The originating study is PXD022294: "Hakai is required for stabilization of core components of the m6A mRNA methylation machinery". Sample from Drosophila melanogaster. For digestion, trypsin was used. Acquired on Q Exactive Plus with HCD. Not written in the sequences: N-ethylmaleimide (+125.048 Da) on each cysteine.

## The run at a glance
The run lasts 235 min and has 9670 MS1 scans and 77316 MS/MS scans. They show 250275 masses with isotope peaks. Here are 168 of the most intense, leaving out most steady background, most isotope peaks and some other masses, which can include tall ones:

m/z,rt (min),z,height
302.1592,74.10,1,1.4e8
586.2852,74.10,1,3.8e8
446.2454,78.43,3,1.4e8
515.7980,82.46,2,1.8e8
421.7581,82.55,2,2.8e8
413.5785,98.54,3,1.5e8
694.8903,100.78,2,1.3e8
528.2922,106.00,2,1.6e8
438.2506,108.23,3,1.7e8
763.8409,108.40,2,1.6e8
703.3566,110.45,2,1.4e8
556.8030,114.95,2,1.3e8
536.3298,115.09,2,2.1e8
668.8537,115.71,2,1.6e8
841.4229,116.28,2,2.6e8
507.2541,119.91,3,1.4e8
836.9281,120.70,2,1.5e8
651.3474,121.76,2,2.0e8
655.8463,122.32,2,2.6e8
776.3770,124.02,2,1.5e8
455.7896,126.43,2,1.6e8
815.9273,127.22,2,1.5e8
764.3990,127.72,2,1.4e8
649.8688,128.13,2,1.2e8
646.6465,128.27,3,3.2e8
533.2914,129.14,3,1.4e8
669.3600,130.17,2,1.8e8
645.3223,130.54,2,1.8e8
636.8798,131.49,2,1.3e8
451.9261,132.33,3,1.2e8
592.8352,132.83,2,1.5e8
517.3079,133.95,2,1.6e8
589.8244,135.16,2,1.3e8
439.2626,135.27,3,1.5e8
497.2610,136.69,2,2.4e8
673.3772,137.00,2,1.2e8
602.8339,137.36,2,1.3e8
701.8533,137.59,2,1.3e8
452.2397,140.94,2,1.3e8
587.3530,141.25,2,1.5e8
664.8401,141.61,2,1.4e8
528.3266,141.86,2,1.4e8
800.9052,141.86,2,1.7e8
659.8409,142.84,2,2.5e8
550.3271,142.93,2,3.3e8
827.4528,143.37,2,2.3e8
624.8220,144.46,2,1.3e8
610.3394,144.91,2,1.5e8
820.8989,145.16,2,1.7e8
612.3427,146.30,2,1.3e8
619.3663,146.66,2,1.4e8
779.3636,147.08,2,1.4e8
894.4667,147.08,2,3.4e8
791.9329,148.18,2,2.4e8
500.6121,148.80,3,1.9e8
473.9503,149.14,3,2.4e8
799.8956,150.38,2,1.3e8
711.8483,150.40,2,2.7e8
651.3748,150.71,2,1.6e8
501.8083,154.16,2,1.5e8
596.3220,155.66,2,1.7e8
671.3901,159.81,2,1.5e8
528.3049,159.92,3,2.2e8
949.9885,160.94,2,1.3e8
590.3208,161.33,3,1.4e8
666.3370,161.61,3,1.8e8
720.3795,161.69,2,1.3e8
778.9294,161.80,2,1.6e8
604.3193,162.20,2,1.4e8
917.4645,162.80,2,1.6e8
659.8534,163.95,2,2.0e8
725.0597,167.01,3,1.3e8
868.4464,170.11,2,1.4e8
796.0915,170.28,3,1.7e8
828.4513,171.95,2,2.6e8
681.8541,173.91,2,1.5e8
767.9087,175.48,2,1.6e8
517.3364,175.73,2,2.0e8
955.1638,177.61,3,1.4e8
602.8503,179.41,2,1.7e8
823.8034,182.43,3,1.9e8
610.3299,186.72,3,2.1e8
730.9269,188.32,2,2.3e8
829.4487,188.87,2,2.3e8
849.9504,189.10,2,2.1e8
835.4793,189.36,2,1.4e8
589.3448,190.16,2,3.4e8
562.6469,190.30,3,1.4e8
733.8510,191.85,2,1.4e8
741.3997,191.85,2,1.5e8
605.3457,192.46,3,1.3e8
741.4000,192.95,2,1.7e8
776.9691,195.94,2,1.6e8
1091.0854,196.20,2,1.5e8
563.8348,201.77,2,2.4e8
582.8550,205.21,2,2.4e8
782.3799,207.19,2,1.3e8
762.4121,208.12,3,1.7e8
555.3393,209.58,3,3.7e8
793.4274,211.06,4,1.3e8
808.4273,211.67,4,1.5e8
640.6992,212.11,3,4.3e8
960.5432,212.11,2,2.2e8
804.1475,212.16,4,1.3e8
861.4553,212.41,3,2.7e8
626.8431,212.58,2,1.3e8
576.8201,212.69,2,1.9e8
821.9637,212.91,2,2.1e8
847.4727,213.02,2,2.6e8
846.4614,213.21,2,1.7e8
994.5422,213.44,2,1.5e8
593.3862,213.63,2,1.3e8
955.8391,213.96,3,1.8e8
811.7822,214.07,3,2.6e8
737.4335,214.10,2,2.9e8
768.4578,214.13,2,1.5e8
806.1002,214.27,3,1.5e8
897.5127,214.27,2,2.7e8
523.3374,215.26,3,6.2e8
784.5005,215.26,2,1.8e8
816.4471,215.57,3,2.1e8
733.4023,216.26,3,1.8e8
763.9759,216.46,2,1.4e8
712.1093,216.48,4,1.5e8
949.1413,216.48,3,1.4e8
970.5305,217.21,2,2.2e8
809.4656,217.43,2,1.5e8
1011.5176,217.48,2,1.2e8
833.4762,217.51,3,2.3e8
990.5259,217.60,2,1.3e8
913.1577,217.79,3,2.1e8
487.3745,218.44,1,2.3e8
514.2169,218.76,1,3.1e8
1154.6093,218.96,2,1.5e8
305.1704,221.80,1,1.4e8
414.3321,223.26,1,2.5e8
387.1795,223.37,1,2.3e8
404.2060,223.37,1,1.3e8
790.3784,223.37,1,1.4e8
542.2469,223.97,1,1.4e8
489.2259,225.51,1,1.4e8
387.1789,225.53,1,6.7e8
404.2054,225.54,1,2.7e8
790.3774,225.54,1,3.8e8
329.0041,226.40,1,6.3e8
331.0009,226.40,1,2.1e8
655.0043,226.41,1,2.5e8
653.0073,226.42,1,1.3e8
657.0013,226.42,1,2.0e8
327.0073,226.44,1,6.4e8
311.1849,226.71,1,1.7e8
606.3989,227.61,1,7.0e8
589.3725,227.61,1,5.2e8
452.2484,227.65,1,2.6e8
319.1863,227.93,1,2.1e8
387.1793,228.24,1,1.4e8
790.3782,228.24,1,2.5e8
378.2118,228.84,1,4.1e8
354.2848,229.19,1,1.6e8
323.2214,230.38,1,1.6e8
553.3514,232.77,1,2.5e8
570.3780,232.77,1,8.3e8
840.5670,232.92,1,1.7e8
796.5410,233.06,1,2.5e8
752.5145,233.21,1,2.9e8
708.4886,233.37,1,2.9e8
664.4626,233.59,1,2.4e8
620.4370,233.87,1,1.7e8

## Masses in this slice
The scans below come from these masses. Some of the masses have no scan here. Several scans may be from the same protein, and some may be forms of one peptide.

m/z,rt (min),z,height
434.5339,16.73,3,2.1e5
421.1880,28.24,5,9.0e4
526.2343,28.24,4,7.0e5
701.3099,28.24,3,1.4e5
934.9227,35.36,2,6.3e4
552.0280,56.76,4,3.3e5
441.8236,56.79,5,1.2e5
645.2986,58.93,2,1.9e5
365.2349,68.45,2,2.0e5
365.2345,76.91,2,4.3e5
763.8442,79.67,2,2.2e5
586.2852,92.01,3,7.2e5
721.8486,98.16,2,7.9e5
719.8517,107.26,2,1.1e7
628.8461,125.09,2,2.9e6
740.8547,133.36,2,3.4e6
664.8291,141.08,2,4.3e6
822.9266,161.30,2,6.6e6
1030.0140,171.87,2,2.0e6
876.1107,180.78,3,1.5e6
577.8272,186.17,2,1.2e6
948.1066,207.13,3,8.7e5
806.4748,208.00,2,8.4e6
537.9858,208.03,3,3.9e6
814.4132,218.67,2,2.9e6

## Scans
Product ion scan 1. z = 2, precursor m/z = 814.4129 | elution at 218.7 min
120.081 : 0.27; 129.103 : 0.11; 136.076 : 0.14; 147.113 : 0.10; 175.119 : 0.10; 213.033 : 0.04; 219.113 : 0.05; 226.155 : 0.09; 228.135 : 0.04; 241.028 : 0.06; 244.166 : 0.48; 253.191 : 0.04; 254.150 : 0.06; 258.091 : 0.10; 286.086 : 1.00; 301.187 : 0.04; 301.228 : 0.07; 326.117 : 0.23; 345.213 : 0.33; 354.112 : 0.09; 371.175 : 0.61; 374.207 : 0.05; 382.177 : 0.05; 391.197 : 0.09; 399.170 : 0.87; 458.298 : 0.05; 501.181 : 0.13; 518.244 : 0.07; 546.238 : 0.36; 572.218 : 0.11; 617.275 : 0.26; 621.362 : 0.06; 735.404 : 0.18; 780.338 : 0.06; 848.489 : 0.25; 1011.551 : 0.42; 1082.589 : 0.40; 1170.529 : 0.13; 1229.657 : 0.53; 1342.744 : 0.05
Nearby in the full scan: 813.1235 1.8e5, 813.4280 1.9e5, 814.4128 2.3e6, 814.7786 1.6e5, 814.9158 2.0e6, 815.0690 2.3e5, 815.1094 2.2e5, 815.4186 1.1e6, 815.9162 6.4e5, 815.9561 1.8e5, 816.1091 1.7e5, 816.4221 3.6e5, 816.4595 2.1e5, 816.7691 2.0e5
Rank 1: CGIFAYLNYLTPK
Conf.: 99%
Not ruled out: none in contention
Source protein: glutamine--fructose-6-phosphate transaminase (isomerizing) (Gfat2, Q9VAW3)
Fragment annotation: 286.086 [b2] | 399.170 [b3] | 371.175 [a3] | 1229.657 [y10] | 244.166 [y2] | 1011.551 [y8] | 1082.589 [y9] | 546.238 [b4] | 345.213 [y3] | 120.081 [F immonium] | 617.275 [b5] | 848.489 [y7] | 735.404 [y6] | 136.076 [Y immonium] | 1170.529 [b9] | 129.103 [y1-18] | 147.113 [y1] | 258.091 [a2] | 391.197 [internal YLN] | 226.155 [y2-18] | 518.244 [a4] | 621.362 [y5] | 780.338 [b6] | 219.113 [internal FA] | 458.298 [y4] | 382.177 [internal FAY] | 1342.744 [y11] | 228.135 [internal LN]

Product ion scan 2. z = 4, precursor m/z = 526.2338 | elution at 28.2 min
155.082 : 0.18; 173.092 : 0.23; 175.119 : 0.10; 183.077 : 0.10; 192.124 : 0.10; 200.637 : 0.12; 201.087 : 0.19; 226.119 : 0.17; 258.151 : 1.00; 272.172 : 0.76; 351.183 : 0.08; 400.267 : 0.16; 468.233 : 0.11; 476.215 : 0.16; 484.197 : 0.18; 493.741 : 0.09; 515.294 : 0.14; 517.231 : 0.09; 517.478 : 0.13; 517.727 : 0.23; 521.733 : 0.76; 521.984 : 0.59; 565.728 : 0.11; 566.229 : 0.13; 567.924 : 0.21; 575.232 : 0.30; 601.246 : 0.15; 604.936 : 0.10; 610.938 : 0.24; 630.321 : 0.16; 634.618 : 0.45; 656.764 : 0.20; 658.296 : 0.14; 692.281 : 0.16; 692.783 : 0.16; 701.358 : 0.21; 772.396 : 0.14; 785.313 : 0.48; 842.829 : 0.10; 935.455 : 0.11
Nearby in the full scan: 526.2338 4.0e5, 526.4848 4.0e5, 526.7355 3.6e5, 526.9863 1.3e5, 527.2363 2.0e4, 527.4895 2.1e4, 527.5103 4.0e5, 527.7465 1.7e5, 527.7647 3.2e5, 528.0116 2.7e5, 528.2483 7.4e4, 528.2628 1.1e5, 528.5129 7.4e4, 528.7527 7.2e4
Rank 1: EAAEEDRNHDYAADDKPR
Conf.: 99%
Not ruled out: none in contention
Source protein: FACT complex subunit spt16 (dre4, Q8IRG6)
Fragment annotation: 258.151 [y4(2+)] | 521.733 [prec-18(4+)] | 272.172 [y2] | 521.984 [prec-17(4+)] | 785.313 [b14-18(2+)] | 634.618 [y16(3+)] | 575.232 [b10-18(2+)] | 610.938 [y15(3+)] | 173.092 [a2] | 567.924 [y14(3+)] | 701.358 [y6] | 656.764 [b11-18(2+)] | 201.087 [b2] | 400.267 [y3] | 692.281 [b12-18(2+)] | 692.783 [b12-18(2+) iso1] | 630.321 [y5] | 476.215 [y16(4+)] | 658.296 [y17(3+)] | 515.294 [y4] | 772.396 [y7] | 200.637 [y3(2+)] | 935.455 [y8] | 468.233 [y8(2+)] | 183.077 [b2-18] | 192.124 [y3-17(2+)] | 175.119 [y1] | 842.829 [b15-18(2+)] | 517.231 [y9-17(2+)] | 351.183 [y6(2+)]

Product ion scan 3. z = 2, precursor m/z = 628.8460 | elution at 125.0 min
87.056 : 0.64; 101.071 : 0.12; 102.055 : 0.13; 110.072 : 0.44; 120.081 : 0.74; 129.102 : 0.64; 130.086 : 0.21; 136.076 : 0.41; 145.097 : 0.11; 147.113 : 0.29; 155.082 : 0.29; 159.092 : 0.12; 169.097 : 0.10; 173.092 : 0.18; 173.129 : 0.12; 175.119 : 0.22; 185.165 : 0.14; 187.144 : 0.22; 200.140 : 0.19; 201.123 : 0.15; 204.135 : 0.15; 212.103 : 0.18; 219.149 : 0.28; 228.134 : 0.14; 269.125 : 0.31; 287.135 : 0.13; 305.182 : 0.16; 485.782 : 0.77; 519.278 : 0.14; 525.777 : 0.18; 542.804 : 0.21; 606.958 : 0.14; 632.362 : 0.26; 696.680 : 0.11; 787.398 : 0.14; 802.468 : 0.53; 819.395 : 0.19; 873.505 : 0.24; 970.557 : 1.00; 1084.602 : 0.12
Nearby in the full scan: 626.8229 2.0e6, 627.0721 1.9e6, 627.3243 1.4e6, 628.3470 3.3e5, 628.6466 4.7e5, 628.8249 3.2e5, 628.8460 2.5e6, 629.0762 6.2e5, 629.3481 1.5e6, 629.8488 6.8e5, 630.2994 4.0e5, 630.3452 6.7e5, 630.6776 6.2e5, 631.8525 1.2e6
Rank 1: ATNPAGLLDVTGK
Conf.: 99%
Not ruled out: none in contention
Source protein: ArfGAP with SH3 domain, ANK repeat and PH domain-containing protein (Asap, A1Z7A6)
Fragment annotation: 970.557 [y10] | 485.782 [y10(2+)] | 87.056 [N immonium] | 129.102 [y1-18] | 802.468 [y8] | 269.125 [b3-18] | 147.113 [y1] | 155.082 [b2-18] | 632.362 [y6] | 873.505 [y9] | 542.804 [y11(2+)] | 130.086 [y1-17] | 212.103 [internal NP] | 173.092 [b2] | 305.182 [y3] | 201.123 [internal VT] | 204.135 [y2] | 519.278 [y5] | 287.135 [b3] | 173.129 [internal VT-28] | 1084.602 [y11] | 145.097 [a2] | 169.097 [internal PA]

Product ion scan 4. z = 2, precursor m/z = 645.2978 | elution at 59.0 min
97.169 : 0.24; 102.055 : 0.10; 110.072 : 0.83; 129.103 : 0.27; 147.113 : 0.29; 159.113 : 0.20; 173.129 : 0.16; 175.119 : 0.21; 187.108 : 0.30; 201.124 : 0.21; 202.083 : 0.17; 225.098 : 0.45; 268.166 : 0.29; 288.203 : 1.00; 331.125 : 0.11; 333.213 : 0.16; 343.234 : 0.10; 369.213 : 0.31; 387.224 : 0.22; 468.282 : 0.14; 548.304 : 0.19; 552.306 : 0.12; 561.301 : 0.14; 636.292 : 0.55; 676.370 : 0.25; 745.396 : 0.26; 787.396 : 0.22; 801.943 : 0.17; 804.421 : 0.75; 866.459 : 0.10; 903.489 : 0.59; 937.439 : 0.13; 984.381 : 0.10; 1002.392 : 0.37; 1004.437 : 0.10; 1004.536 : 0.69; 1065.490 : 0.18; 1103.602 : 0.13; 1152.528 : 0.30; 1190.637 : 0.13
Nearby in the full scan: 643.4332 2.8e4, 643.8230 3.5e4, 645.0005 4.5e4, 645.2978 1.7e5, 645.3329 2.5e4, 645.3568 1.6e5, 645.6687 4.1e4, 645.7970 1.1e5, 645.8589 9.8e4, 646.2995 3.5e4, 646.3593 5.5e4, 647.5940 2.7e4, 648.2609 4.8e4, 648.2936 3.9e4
Rank 1: HSQNFDASDIR
Conf.: 99%
Not ruled out: none in contention
Source protein: ArfGAP with SH3 domain, ANK repeat and PH domain-containing protein (Asap, A1Z7A6)
Fragment annotation: 288.203 [y2] | 110.072 [H immonium] | 636.292 [prec-18(2+)] | 225.098 [b2] | 1002.392 [b9] | 1152.528 [y10] | 175.119 [y1] | 1065.490 [y9] | 561.301 [y5] | 937.439 [y8] | 984.381 [b9-18]
Likely interfering peptide: VSVTVQQSQSVK, 2+, precursor 645.36. Ions: 147.113 [y1] | 187.108 [b2] | 333.213 [y3] | 387.224 [b4] | 548.304 [y5] | 804.421 [y7] | 903.489 [y8] | 1004.536 [y9] | 1103.602 [y10] | 1190.637 [y11]

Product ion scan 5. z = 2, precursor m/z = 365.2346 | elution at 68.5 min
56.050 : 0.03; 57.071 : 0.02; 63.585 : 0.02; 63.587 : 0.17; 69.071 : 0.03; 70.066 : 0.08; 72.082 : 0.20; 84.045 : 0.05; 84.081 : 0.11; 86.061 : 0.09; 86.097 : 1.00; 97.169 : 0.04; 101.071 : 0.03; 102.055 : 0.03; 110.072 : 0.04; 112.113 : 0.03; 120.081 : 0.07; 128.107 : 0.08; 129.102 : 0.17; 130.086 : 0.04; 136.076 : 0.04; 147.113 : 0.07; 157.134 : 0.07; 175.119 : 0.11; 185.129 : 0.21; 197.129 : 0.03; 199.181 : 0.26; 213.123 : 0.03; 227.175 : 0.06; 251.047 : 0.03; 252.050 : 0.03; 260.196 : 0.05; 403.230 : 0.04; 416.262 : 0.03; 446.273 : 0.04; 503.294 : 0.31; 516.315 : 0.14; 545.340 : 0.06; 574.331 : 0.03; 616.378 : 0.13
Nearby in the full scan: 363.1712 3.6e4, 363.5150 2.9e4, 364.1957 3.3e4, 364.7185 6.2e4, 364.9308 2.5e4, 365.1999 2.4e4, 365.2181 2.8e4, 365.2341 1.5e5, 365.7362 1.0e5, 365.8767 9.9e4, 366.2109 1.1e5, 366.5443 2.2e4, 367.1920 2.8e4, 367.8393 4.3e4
Rank 1: LAVSALR
Conf.: 50%
Not ruled out: ILASGLR (confidence 30%); IAVSAIR (confidence 5%); IAVALSR (confidence 5%)
Source protein: Cell division cycle protein 27 homolog (Cdc27, Q9VS37), if the peptide is right
Fragment annotation (first sequence): 86.097 [L/I immonium] | 185.129 [b2] | 72.082 [V immonium] | 616.378 [y6] | 175.119 [y1] | 157.134 [a2] | 545.340 [y5] | 446.273 [y4]

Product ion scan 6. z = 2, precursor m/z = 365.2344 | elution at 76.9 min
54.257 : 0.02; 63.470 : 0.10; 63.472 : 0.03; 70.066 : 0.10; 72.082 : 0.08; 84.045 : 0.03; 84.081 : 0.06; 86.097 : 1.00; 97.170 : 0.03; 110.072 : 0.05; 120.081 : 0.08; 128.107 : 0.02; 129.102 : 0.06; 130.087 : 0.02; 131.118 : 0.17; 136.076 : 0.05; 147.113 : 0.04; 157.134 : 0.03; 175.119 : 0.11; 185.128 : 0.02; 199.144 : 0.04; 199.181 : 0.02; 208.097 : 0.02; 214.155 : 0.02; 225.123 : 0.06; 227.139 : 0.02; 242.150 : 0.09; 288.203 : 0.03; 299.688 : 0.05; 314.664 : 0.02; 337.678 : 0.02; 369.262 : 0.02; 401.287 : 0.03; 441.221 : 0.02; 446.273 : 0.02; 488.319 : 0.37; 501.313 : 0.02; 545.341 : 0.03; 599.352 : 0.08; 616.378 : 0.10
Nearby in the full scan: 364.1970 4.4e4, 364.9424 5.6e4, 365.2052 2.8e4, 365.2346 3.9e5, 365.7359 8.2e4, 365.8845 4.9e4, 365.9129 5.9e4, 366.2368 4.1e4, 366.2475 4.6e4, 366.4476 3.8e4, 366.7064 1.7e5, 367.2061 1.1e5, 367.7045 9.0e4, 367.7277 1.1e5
Rank 1: LAVSALR
Conf.: 80%
Not ruled out: IAVSAIR (confidence 10%); LAASVLR (confidence 5%)
Source protein: Cell division cycle protein 27 homolog (Cdc27, Q9VS37)
Fragment annotation (first sequence): 86.097 [L/I immonium] | 175.119 [y1] | 616.378 [y6] | 72.082 [V immonium] | 599.352 [y6-17] | 299.688 [y6-18(2+)] | 545.341 [y5] | 157.134 [a2] | 288.203 [y2] | 185.128 [b2] | 446.273 [y4]

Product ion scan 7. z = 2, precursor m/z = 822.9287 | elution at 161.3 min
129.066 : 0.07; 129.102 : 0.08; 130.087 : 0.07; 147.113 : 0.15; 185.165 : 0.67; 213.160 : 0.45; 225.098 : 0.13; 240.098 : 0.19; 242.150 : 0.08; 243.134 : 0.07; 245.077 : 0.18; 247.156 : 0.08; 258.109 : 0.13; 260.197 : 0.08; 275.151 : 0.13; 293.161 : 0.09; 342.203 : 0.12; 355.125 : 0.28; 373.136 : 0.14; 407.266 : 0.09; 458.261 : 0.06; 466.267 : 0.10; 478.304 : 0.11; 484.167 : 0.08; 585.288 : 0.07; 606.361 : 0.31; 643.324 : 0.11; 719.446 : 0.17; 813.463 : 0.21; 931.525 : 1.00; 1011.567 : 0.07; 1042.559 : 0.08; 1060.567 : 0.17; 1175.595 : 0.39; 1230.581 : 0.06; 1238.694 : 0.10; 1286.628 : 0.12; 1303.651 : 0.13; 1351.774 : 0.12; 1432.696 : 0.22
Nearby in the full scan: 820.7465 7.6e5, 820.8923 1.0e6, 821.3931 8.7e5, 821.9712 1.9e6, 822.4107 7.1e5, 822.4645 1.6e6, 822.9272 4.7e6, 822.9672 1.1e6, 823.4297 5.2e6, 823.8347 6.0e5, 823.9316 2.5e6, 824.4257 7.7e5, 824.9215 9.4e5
Rank 1: VIEQDEPDIGAAFLK
Conf.: 99%
Not ruled out: none in contention
Source protein: ArfGAP with SH3 domain, ANK repeat and PH domain-containing protein (Asap, A1Z7A6)
Fragment annotation: 931.525 [y9] | 185.165 [a2] | 213.160 [b2] | 1175.595 [y11] | 606.361 [y6] | 355.125 [internal EQD-18] | 1432.696 [y13] | 240.098 [internal EQ-18] | 245.077 [internal DE] | 719.446 [y7] | 1060.567 [y10] | 147.113 [y1] | 373.136 [internal EQD] | 1303.651 [y12] | 258.109 [internal EQ] | 342.203 [b3] | 1286.628 [y12-17] | 478.304 [y4] | 643.324 [y12-18(2+)] | 466.267 [y9(2+)] | 407.266 [y3] | 260.197 [y2] | 1042.559 [y10-18] | 242.150 [internal IGA] | 129.102 [y1-18] | 585.288 [b5] | 129.066 [internal GA] | 243.134 [internal IE] | 130.087 [y1-17]

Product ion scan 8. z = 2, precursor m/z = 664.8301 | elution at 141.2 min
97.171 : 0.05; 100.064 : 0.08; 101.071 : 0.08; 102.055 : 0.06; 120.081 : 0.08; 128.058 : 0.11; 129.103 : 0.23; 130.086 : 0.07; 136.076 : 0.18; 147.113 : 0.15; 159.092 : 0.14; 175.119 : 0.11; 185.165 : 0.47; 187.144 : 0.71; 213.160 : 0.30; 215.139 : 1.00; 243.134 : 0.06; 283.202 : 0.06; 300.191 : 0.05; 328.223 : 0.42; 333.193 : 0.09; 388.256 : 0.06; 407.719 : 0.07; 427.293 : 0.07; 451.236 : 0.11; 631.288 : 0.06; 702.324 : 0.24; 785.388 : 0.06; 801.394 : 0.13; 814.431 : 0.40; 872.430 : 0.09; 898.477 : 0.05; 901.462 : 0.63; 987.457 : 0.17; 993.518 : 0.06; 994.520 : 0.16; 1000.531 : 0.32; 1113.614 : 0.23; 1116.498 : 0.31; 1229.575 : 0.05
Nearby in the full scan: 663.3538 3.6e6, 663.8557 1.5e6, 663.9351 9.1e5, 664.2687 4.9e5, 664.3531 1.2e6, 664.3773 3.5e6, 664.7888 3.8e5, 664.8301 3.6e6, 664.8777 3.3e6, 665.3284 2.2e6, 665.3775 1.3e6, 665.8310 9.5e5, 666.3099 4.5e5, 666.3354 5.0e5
Rank 1: VLEDAVAEVCR
Conf.: 99%
Not ruled out: none in contention
Source protein: glutamine--fructose-6-phosphate transaminase (isomerizing) (Gfat2, Q9VAW3)
Fragment annotation: 185.165 [a2] | 1116.498 [y9] | 213.160 [b2] | 702.324 [y5] | 987.457 [y8] | 801.394 [y6] | 175.119 [y1] | 872.430 [y7] | 631.288 [y4] | 102.055 [E immonium] | 1229.575 [y10]

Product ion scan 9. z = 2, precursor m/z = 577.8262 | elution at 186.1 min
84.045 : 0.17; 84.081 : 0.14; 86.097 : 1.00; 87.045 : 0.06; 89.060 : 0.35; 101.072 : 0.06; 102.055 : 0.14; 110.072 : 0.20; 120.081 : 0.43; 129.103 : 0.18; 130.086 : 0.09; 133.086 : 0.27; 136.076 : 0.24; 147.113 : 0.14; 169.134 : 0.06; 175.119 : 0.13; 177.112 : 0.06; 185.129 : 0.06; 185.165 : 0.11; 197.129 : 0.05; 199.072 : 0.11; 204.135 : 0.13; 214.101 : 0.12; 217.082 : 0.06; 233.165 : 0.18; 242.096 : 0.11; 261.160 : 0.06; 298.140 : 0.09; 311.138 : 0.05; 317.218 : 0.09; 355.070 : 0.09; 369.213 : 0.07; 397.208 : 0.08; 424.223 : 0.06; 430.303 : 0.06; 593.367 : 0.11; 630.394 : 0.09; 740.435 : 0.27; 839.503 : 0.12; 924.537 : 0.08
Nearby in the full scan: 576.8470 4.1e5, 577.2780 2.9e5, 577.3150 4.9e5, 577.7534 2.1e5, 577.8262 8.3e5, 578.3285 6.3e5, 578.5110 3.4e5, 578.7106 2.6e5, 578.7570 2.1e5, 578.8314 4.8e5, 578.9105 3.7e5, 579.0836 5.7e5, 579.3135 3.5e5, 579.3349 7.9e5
Rank 1: ESVVFYLIGK
Conf.: 99%
Not ruled out: none in contention
Source protein: Cell division cycle protein 27 homolog (Cdc27, Q9VS37)
Fragment annotation: 86.097 [L/I immonium] | 120.081 [F immonium] | 740.435 [y6] | 136.076 [Y immonium] | 129.103 [y1-18] | 84.045 [E-18 immonium] | 102.055 [a1] | 84.081 [K-17 immonium] | 147.113 [y1] | 204.135 [y2] | 839.503 [y7] | 593.367 [y5] | 199.072 [b2-18] | 317.218 [y3] | 130.086 [y1-17] | 298.140 [b3-18] | 397.208 [b4-18] | 217.082 [b2] | 430.303 [y4] | 424.223 [internal FYL] | 311.138 [internal FY]

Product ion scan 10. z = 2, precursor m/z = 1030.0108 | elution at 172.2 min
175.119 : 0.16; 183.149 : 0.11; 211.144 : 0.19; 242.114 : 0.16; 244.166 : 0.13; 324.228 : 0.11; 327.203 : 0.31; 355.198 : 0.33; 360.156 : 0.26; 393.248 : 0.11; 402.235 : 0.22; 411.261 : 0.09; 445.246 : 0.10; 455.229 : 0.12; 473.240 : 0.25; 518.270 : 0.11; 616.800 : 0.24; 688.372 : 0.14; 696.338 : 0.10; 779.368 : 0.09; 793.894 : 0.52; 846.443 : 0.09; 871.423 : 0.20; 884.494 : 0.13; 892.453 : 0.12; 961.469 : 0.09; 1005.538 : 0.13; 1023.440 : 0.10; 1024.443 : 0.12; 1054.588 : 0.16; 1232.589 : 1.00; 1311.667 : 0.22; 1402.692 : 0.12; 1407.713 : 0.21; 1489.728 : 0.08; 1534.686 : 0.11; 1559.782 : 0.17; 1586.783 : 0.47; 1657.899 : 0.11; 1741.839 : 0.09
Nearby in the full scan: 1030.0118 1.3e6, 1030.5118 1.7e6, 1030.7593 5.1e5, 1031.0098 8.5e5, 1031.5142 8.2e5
Rank 1: [-17.0265]-QFTLPSGLPSYTHSAGTSPK
Conf.: 90%
Not ruled out: none in contention
Source protein: ArfGAP with SH3 domain, ANK repeat and PH domain-containing protein (Asap, A1Z7A6)
Fragment annotation: 1232.589 [y12] | 793.894 [y16(2+)] | 1586.783 [y16] | 355.198 [internal LPSG] | 360.156 [b3] | 473.240 [b4] | 616.800 [y12(2+)] | 211.144 [internal LP] | 242.114 [internal PSG] | 244.166 [y2] | 455.229 [b4-18] | 1402.692 [y14] | 892.453 [y18-17(2+)] | 183.149 [internal LP-28] | 696.338 [b7-18] | 445.246 [a4] | 1489.728 [y15]

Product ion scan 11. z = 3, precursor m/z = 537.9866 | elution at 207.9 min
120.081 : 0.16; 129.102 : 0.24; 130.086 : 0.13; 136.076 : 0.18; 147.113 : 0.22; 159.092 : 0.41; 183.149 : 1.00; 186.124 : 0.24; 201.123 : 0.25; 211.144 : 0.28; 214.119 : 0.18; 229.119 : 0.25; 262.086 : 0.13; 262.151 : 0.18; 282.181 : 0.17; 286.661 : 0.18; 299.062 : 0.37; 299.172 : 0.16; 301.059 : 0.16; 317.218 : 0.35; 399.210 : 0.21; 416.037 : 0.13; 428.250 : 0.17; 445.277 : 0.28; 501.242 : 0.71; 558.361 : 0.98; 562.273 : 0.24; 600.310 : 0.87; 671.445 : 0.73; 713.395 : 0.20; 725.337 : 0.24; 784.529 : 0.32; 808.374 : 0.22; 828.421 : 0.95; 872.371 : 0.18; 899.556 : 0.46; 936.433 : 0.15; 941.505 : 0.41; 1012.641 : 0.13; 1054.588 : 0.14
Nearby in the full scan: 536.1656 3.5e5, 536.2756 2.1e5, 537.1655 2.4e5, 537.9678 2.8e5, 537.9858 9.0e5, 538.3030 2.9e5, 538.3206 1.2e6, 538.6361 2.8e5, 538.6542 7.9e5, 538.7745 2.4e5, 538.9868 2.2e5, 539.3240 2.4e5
Rank 1: SRQEVLDLLLQGLK
Conf.: 99%
Not ruled out: none in contention
Source protein: glutamine--fructose-6-phosphate transaminase (isomerizing) (Gfat2, Q9VAW3)
Fragment annotation: 558.361 [y5] | 828.421 [b7] | 600.310 [b5] | 671.445 [y6] | 501.242 [b4] | 899.556 [y8] | 941.505 [b8] | 317.218 [y3] | 784.529 [y7] | 445.277 [y4] | 201.123 [internal EV-28] | 229.119 [internal EV] | 129.102 [y1-18] | 147.113 [y1] | 713.395 [b6] | 428.250 [y4-17] | 299.172 [internal LQG] | 1054.588 [b9] | 130.086 [y1-17] | 1012.641 [y9]

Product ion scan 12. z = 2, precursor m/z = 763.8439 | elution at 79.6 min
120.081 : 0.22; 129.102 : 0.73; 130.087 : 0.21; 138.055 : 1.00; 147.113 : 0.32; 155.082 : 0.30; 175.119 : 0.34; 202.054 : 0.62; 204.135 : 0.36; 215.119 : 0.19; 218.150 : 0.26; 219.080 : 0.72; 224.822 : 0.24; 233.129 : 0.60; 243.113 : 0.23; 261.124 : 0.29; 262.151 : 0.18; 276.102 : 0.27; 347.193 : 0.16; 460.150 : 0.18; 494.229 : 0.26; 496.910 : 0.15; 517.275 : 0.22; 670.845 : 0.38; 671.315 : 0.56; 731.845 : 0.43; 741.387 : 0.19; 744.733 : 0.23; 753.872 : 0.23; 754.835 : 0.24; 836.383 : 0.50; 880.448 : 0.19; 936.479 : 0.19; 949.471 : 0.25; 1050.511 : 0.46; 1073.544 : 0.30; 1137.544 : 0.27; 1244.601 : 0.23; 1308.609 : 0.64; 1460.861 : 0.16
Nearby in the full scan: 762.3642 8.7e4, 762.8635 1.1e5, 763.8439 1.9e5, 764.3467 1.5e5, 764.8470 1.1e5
Rank 1: AM[+15.9949]GNSTLNDIM[+15.9949]EAK
Conf.: 99%
Not ruled out: none in contention
Source protein: ArfGAP with SH3 domain, ANK repeat and PH domain-containing protein (Asap, A1Z7A6)
Fragment annotation: 129.102 [y1-18] | 219.080 [b2] | 1308.609 [y12] | 836.383 [y7] | 1050.511 [y9] | 731.845 [prec-64(2+)] | 147.113 [y1] | 1073.544 [y10-64] | 155.082 [b2-64] | 276.102 [b3] | 1137.544 [y10] | 218.150 [y2] | 494.229 [y4] | 949.471 [y8] | 754.835 [prec-18(2+)] | 130.087 [y1-17] | 460.150 [b5-17] | 347.193 [y3]

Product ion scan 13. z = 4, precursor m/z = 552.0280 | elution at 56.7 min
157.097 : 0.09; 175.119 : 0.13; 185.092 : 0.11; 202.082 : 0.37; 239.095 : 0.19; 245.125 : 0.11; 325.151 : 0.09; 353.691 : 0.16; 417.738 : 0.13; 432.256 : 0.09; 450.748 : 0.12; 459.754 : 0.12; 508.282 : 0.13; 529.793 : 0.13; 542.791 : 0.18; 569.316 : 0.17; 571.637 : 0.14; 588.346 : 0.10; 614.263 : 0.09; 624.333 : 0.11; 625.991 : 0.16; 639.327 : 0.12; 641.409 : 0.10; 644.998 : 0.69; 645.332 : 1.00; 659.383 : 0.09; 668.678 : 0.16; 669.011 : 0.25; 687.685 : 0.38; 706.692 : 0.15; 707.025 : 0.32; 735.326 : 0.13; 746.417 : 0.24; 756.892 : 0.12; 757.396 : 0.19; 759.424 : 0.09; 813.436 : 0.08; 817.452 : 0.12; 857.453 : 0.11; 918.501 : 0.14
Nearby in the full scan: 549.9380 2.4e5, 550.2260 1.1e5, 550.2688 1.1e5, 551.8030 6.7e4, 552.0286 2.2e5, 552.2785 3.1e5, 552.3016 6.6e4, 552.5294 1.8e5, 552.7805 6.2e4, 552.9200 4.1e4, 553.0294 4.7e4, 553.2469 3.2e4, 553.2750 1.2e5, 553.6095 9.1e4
Rank 1: SGGAGYSLHQLQGDKHHGVTR
Conf.: 99%
Not ruled out: none in contention
Source protein: ArfGAP with SH3 domain, ANK repeat and PH domain-containing protein (Asap, A1Z7A6)
Fragment annotation: 645.332 [y17(3+) iso1] | 644.998 [y17(3+)] | 687.685 [y19(3+)] | 202.082 [b3] | 707.025 [y20(3+) iso1] | 669.011 [y18(3+) iso1] | 757.396 [y13(2+) iso1] | 569.316 [y5] | 353.691 [y6(2+)] | 668.678 [y18(3+)] | 625.991 [y16(3+)] | 706.692 [y20(3+)] | 571.637 [y15(3+)] | 175.119 [y1] | 417.738 [y7(2+)] | 756.892 [y13(2+)] | 624.333 [y11(2+)] | 157.097 [internal GV] | 432.256 [y4] | 813.436 [y14(2+)]

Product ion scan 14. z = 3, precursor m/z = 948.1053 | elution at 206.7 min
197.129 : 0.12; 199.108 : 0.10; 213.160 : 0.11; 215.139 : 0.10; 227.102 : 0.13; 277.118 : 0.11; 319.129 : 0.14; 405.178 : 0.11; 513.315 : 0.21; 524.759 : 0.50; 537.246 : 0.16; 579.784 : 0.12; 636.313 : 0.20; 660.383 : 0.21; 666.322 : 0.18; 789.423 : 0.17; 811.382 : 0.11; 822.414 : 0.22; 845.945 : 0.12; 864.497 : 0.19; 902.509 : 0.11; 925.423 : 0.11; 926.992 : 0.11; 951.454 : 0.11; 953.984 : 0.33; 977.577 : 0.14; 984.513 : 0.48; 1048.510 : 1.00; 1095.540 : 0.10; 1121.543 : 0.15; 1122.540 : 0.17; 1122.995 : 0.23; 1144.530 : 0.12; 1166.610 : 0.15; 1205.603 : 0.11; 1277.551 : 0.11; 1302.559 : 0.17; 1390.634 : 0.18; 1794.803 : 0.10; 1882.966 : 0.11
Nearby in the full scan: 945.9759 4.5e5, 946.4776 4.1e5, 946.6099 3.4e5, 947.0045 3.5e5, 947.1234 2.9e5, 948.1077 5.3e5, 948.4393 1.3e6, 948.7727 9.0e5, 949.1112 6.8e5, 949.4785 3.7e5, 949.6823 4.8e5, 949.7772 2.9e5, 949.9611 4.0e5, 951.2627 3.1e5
Rank 1: GNYDYFM[+15.9949]LKEIFEQPESVVNTM[+15.9949]R
Conf.: 90%
Not ruled out: none in contention
Source protein: glutamine--fructose-6-phosphate transaminase (isomerizing) (Gfat2, Q9VAW3)
Fragment annotation: 1048.510 [y9] | 524.759 [y9(2+)] | 984.513 [y9-64] | 822.414 [y7] | 636.313 [y5] | 1390.634 [b11] | 537.246 [y4] | 579.784 [y10-18(2+)] | 1144.530 [b19-18(2+)] | 1277.551 [b10] | 405.178 [internal FEQ] | 951.454 [y8] | 1794.803 [b14]

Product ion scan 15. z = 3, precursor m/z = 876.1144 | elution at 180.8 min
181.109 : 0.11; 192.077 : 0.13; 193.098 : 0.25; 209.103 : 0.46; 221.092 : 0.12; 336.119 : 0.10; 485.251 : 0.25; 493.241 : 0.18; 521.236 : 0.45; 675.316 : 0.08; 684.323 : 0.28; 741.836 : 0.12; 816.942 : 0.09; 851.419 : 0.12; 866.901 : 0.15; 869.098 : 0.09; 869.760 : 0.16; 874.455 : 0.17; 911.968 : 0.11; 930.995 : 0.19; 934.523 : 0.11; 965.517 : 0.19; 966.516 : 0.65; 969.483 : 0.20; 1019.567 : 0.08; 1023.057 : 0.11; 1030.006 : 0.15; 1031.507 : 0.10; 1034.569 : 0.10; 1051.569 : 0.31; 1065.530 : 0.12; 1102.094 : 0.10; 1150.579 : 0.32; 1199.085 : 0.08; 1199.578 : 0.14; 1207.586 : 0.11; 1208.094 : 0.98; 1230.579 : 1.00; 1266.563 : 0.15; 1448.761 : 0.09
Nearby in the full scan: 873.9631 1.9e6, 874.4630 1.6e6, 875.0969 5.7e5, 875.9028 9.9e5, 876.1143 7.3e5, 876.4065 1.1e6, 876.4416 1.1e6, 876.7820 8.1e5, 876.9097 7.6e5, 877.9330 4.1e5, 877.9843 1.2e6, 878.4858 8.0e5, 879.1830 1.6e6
Rank 1: GYDSTGIAIDALNSGEAQSIM[+15.9949]LVKR isolated at M+1
Conf.: 90%
Not ruled out: none in contention
Source protein: glutamine--fructose-6-phosphate transaminase (isomerizing) (Gfat2, Q9VAW3)
Fragment annotation: 966.516 [y18(2+)] | 1051.569 [y20(2+)] | 193.098 [a2] | 930.995 [y17(2+)] | 874.455 [y16(2+)] | 221.092 [b2] | 934.523 [y18-64(2+)] | 1023.057 [y19(2+)] | 336.119 [b3] | 1102.094 [y21(2+)] | 1448.761 [y13] | 816.942 [y15(2+)] | 1019.567 [y20-64(2+)]

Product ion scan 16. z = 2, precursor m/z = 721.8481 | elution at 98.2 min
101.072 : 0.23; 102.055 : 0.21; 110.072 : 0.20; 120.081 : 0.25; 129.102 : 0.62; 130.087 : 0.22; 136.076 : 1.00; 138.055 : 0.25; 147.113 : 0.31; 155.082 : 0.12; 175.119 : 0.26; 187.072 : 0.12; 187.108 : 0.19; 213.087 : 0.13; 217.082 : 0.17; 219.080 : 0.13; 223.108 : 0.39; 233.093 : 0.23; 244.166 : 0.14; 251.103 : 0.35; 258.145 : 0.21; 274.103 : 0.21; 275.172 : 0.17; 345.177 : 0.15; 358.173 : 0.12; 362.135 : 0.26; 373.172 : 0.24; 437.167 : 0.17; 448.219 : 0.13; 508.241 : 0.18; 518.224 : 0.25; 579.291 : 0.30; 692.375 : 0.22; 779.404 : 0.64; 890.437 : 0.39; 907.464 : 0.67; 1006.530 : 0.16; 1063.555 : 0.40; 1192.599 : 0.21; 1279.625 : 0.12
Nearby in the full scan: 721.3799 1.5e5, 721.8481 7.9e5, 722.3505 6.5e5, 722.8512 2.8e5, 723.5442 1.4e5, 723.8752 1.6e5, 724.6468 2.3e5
Rank 1: YSEGVQSLNW[+3.9949]QK
Conf.: 90%
Not ruled out: none in contention
Source protein: FACT complex subunit spt16 (dre4, Q8IRG6)
Fragment annotation: 136.076 [Y immonium] | 907.464 [y7] | 779.404 [y6] | 129.102 [y1-18] | 1063.555 [y9] | 890.437 [y7-17] | 223.108 [a2] | 251.103 [b2] | 147.113 [y1] | 579.291 [y4] | 362.135 [b3-18] | 518.224 [b5-18] | 373.172 [internal SEGV] | 233.093 [b2-18] | 101.072 [Q immonium] | 692.375 [y5] | 130.087 [y1-17] | 274.103 [internal SEG] | 102.055 [E immonium] | 1192.599 [y10] | 258.145 [y2-17] | 437.167 [b4] | 275.172 [y2] | 217.082 [internal SE] | 1006.530 [y8] | 448.219 [y3-17] | 1279.625 [y11] | 187.072 [internal EG]

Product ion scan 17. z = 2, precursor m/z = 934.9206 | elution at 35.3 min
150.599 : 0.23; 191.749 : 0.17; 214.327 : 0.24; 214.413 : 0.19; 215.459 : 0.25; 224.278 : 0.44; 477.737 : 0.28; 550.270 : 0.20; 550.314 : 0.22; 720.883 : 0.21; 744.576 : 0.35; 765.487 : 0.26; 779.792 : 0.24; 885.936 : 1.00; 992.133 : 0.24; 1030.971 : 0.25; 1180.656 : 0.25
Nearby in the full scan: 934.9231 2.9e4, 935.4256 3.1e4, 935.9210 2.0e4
Rank 1: RYVMRTCSDDNDLR
Conf.: 35%
Not ruled out: other (confidence 65%)
Source protein: ArfGAP with SH3 domain, ANK repeat and PH domain-containing protein (Asap, A1Z7A6), if the peptide is right
Fragment annotation: 550.270 [b4]

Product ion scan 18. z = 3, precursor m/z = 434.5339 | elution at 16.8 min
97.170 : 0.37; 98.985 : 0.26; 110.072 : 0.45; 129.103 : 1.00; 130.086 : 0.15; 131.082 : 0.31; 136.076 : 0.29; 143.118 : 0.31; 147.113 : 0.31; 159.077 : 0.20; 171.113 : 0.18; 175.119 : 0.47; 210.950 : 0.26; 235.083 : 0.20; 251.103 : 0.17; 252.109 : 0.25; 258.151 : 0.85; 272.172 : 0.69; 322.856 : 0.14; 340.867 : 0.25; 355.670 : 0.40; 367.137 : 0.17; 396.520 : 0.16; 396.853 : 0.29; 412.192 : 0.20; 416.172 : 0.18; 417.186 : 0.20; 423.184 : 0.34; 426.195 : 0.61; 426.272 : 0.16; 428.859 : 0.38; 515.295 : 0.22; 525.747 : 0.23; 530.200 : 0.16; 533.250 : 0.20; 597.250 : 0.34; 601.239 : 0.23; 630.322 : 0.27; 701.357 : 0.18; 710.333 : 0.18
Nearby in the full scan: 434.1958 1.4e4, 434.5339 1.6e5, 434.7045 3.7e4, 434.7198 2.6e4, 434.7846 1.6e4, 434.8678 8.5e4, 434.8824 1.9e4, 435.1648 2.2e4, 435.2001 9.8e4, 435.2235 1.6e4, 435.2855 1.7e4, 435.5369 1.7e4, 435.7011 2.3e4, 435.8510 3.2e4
Compared with scan 2, the neutral mass is about 800.33 Da lighter. Recurring here: scan 2's y1, y2, y4, y4(2+), y5 and y6.
Rank 1: NHDYAADDKPR
Conf.: 99%
Not ruled out: none in contention
Source protein: FACT complex subunit spt16 (dre4, Q8IRG6)
Fragment annotation: 258.151 [y4(2+)] | 272.172 [y2] | 175.119 [y1] | 110.072 [H immonium] | 428.859 [prec-17(3+)] | 136.076 [Y immonium] | 630.322 [y5] | 252.109 [b2] | 601.239 [b5] | 525.747 [y9(2+)] | 515.295 [y4] | 235.083 [b2-17] | 701.357 [y6] | 367.137 [b3] | 530.200 [b4] | 396.520 [y10(3+)]

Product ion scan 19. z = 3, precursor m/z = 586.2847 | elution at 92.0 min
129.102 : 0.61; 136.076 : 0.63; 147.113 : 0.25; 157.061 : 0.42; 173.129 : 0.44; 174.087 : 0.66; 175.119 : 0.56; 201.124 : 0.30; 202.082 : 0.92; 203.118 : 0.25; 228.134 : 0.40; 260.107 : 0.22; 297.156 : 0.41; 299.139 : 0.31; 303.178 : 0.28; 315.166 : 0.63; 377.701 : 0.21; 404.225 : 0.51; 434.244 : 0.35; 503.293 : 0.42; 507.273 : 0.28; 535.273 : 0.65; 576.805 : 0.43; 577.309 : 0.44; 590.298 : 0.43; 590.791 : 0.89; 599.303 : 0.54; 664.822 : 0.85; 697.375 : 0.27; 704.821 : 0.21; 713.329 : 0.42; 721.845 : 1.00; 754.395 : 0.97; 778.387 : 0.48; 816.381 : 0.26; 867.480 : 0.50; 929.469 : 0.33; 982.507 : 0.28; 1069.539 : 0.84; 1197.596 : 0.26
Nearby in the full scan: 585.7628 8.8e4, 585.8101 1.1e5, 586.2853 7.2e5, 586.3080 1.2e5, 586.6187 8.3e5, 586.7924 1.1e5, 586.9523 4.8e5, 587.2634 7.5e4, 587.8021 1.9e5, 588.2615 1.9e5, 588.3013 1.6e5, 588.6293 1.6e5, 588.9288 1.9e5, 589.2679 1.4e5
Rank 1: NSLNMQSDLGGHVTGAR
Conf.: 99%
Not ruled out: none in contention
Source protein: ArfGAP with SH3 domain, ANK repeat and PH domain-containing protein (Asap, A1Z7A6)
Fragment annotation: 721.845 [y14(2+)] | 754.395 [y8] | 202.082 [b2] | 590.791 [y12-17(2+)] | 664.822 [y13(2+)] | 1069.539 [y11] | 174.087 [a2] | 535.273 [y11(2+)] | 315.166 [b3] | 175.119 [y1] | 599.303 [y12(2+)] | 404.225 [y4] | 867.480 [y9] | 778.387 [y15(2+)] | 173.129 [internal SL-28] | 590.298 [y12-18(2+)] | 713.329 [y14-17(2+)] | 503.293 [y5] | 297.156 [b3-18] | 228.134 [internal LN] | 434.244 [y9(2+)] | 201.124 [internal SL] | 303.178 [y3] | 982.507 [y10] | 697.375 [y7] | 1197.596 [y12] | 260.107 [internal MQ] | 377.701 [y8(2+)]

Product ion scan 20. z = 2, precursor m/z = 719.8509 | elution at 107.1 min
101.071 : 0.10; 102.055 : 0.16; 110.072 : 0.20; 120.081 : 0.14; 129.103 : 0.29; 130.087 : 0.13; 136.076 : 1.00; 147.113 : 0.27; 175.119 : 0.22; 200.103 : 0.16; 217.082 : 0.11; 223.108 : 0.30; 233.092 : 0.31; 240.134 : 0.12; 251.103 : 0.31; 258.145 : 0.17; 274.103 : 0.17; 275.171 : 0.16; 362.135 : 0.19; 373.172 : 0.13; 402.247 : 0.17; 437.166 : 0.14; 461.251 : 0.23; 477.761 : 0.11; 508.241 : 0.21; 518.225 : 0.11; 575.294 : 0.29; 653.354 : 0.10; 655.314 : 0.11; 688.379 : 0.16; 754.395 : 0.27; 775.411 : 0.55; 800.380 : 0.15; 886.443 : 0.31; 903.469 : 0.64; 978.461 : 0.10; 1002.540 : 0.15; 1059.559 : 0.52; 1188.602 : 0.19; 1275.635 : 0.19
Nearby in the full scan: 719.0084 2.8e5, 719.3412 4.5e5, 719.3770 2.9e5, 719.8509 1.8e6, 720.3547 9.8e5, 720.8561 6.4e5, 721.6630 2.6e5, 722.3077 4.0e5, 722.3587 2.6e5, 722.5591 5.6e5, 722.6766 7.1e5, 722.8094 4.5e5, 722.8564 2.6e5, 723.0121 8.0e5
Relative to scan 16, this peptide measures about 3.99 Da lighter. Recurring here: scan 16's b2, b4, y1 and y2. Shifted by that mass: that scan's y4 to 575.294, y5 to 688.379, y6 to 775.411, y7 to 903.469, y8 to 1002.540.
Rank 1: YSEGVQSLNWQK
Conf.: 99%
Not ruled out: none in contention
Source protein: FACT complex subunit spt16 (dre4, Q8IRG6)
Fragment annotation: 136.076 [Y immonium] | 903.469 [y7] | 775.411 [y6] | 1059.559 [y9] | 886.443 [y7-17] | 251.103 [b2] | 233.092 [b2-18] | 223.108 [a2] | 575.294 [y4] | 129.103 [y1-18] | 147.113 [y1] | 461.251 [y3] | 1188.602 [y10] | 362.135 [b3-18] | 1275.635 [y11] | 274.103 [internal SEG] | 258.145 [y2-17] | 102.055 [E immonium] | 275.171 [y2] | 688.379 [y5] | 1002.540 [y8] | 437.166 [b4] | 373.172 [internal SEGV] | 130.087 [y1-17] | 217.082 [internal SE] | 518.225 [b5-18] | 101.071 [Q immonium] | 978.461 [b9]

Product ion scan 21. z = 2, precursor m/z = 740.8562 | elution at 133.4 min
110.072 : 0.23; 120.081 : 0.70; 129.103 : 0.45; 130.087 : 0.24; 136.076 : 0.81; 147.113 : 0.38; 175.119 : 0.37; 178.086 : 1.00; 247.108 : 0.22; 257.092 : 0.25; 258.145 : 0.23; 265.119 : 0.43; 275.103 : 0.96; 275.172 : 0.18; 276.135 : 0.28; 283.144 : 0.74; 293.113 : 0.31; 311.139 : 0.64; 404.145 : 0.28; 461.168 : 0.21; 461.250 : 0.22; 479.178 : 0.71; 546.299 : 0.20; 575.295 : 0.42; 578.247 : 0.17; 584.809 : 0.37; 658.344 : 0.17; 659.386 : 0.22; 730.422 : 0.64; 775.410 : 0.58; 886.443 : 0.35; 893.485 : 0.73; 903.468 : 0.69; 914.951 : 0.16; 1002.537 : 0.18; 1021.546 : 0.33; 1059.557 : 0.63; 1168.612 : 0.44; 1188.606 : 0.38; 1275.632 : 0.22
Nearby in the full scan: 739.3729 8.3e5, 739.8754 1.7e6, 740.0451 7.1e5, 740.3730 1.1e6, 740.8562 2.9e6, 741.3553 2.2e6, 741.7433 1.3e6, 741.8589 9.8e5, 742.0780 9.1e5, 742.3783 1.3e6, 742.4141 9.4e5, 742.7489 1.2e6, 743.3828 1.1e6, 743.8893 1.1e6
Relative to scan 20, the neutral mass is about 42.01 Da heavier. The peaks in common include that scan's y3, y4, y6, y7, y8, y9, y10 and y11. Moved by the same mass: that scan's b2 to 293.113, b4 to 479.178.
Rank 1: [+42.0106]-YSEGVQSLNWQK
Conf.: 85%
Not ruled out: other (confidence 15%)
Source protein: FACT complex subunit spt16 (dre4, Q8IRG6)
Fragment annotation: 178.086 [a1] | 275.103 [b2-18] | 136.076 [Y immonium] | 479.178 [b4] | 903.468 [y7] | 1059.557 [y9] | 775.410 [y6] | 129.103 [y1-18] | 265.119 [a2] | 575.295 [y4] | 147.113 [y1] | 1188.606 [y10] | 886.443 [y7-17] | 293.113 [b2] | 404.145 [b3-18] | 130.087 [y1-17] | 258.145 [y2-17] | 461.250 [y3] | 1275.632 [y11] | 461.168 [b4-18] | 1002.537 [y8] | 275.172 [y2] | 578.247 [b5]

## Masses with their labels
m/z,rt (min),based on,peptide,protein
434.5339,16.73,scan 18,NHDYAADDKPR,dre4
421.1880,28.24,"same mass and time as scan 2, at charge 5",EAAEEDRNHDYAADDKPR,dre4
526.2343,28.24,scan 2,EAAEEDRNHDYAADDKPR,dre4
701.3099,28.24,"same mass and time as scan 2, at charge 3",EAAEEDRNHDYAADDKPR,dre4
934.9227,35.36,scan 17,RYVMRTCSDDNDLR (only a guess),"Asap, if the peptide is right"
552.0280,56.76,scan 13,SGGAGYSLHQLQGDKHHGVTR,Asap
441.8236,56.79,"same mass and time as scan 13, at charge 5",SGGAGYSLHQLQGDKHHGVTR,Asap
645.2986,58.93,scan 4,HSQNFDASDIR,Asap
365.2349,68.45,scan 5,LAVSALR (uncertain),"Cdc27, if the peptide is right"
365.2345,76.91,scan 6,LAVSALR (I or L uncertain),Cdc27
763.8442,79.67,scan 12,AM[+15.9949]GNSTLNDIM[+15.9949]EAK,Asap
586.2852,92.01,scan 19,NSLNMQSDLGGHVTGAR,Asap
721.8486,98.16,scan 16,YSEGVQSLNW[+3.9949]QK,dre4
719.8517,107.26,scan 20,YSEGVQSLNWQK,dre4
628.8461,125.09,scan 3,ATNPAGLLDVTGK,Asap
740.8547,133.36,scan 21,[+42.0106]-YSEGVQSLNWQK,dre4
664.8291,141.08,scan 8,VLEDAVAEVCR,Gfat2
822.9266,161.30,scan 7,VIEQDEPDIGAAFLK,Asap
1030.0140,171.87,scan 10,[-17.0265]-QFTLPSGLPSYTHSAGTSPK,Asap
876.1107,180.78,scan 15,GYDSTGIAIDALNSGEAQSIM[+15.9949]LVKR isolated at M+1,Gfat2
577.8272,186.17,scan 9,ESVVFYLIGK,Cdc27
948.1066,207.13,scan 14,GNYDYFM[+15.9949]LKEIFEQPESVVNTM[+15.9949]R,Gfat2
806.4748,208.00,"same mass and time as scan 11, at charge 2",SRQEVLDLLLQGLK,Gfat2
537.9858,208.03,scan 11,SRQEVLDLLLQGLK,Gfat2
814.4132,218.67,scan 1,CGIFAYLNYLTPK,Gfat2

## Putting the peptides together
- Scans 1, 8, 11, 14 and 15: 5 peptides of glutamine--fructose-6-phosphate transaminase (isomerizing) (Gfat2, Q9VAW3). These scans cover residues 2-28, 34-58, 64-74 and 321-343 of its 683 residues.
- Scans 2, 16, 18, 20 and 21: 3 peptides of FACT complex subunit spt16 (dre4, Q8IRG6). These scans cover residues 899-910 and 999-1016 of its 1083 residues.
- Scans 3, 4, 7, 10, 12, 13 and 19: 7 peptides of ArfGAP with SH3 domain, ANK repeat and PH domain-containing protein (Asap, A1Z7A6). These scans cover residues 87-101, 293-313, 498-511, 620-632, 764-783, 823-839 and 881-891 of its 1155 residues. Scan 17 may belong here too.
- Scans 6 and 9: 2 peptides of Cell division cycle protein 27 homolog (Cdc27, Q9VS37). These scans cover residues 132-138 and 814-823 of its 900 residues. Scan 5 may belong here too.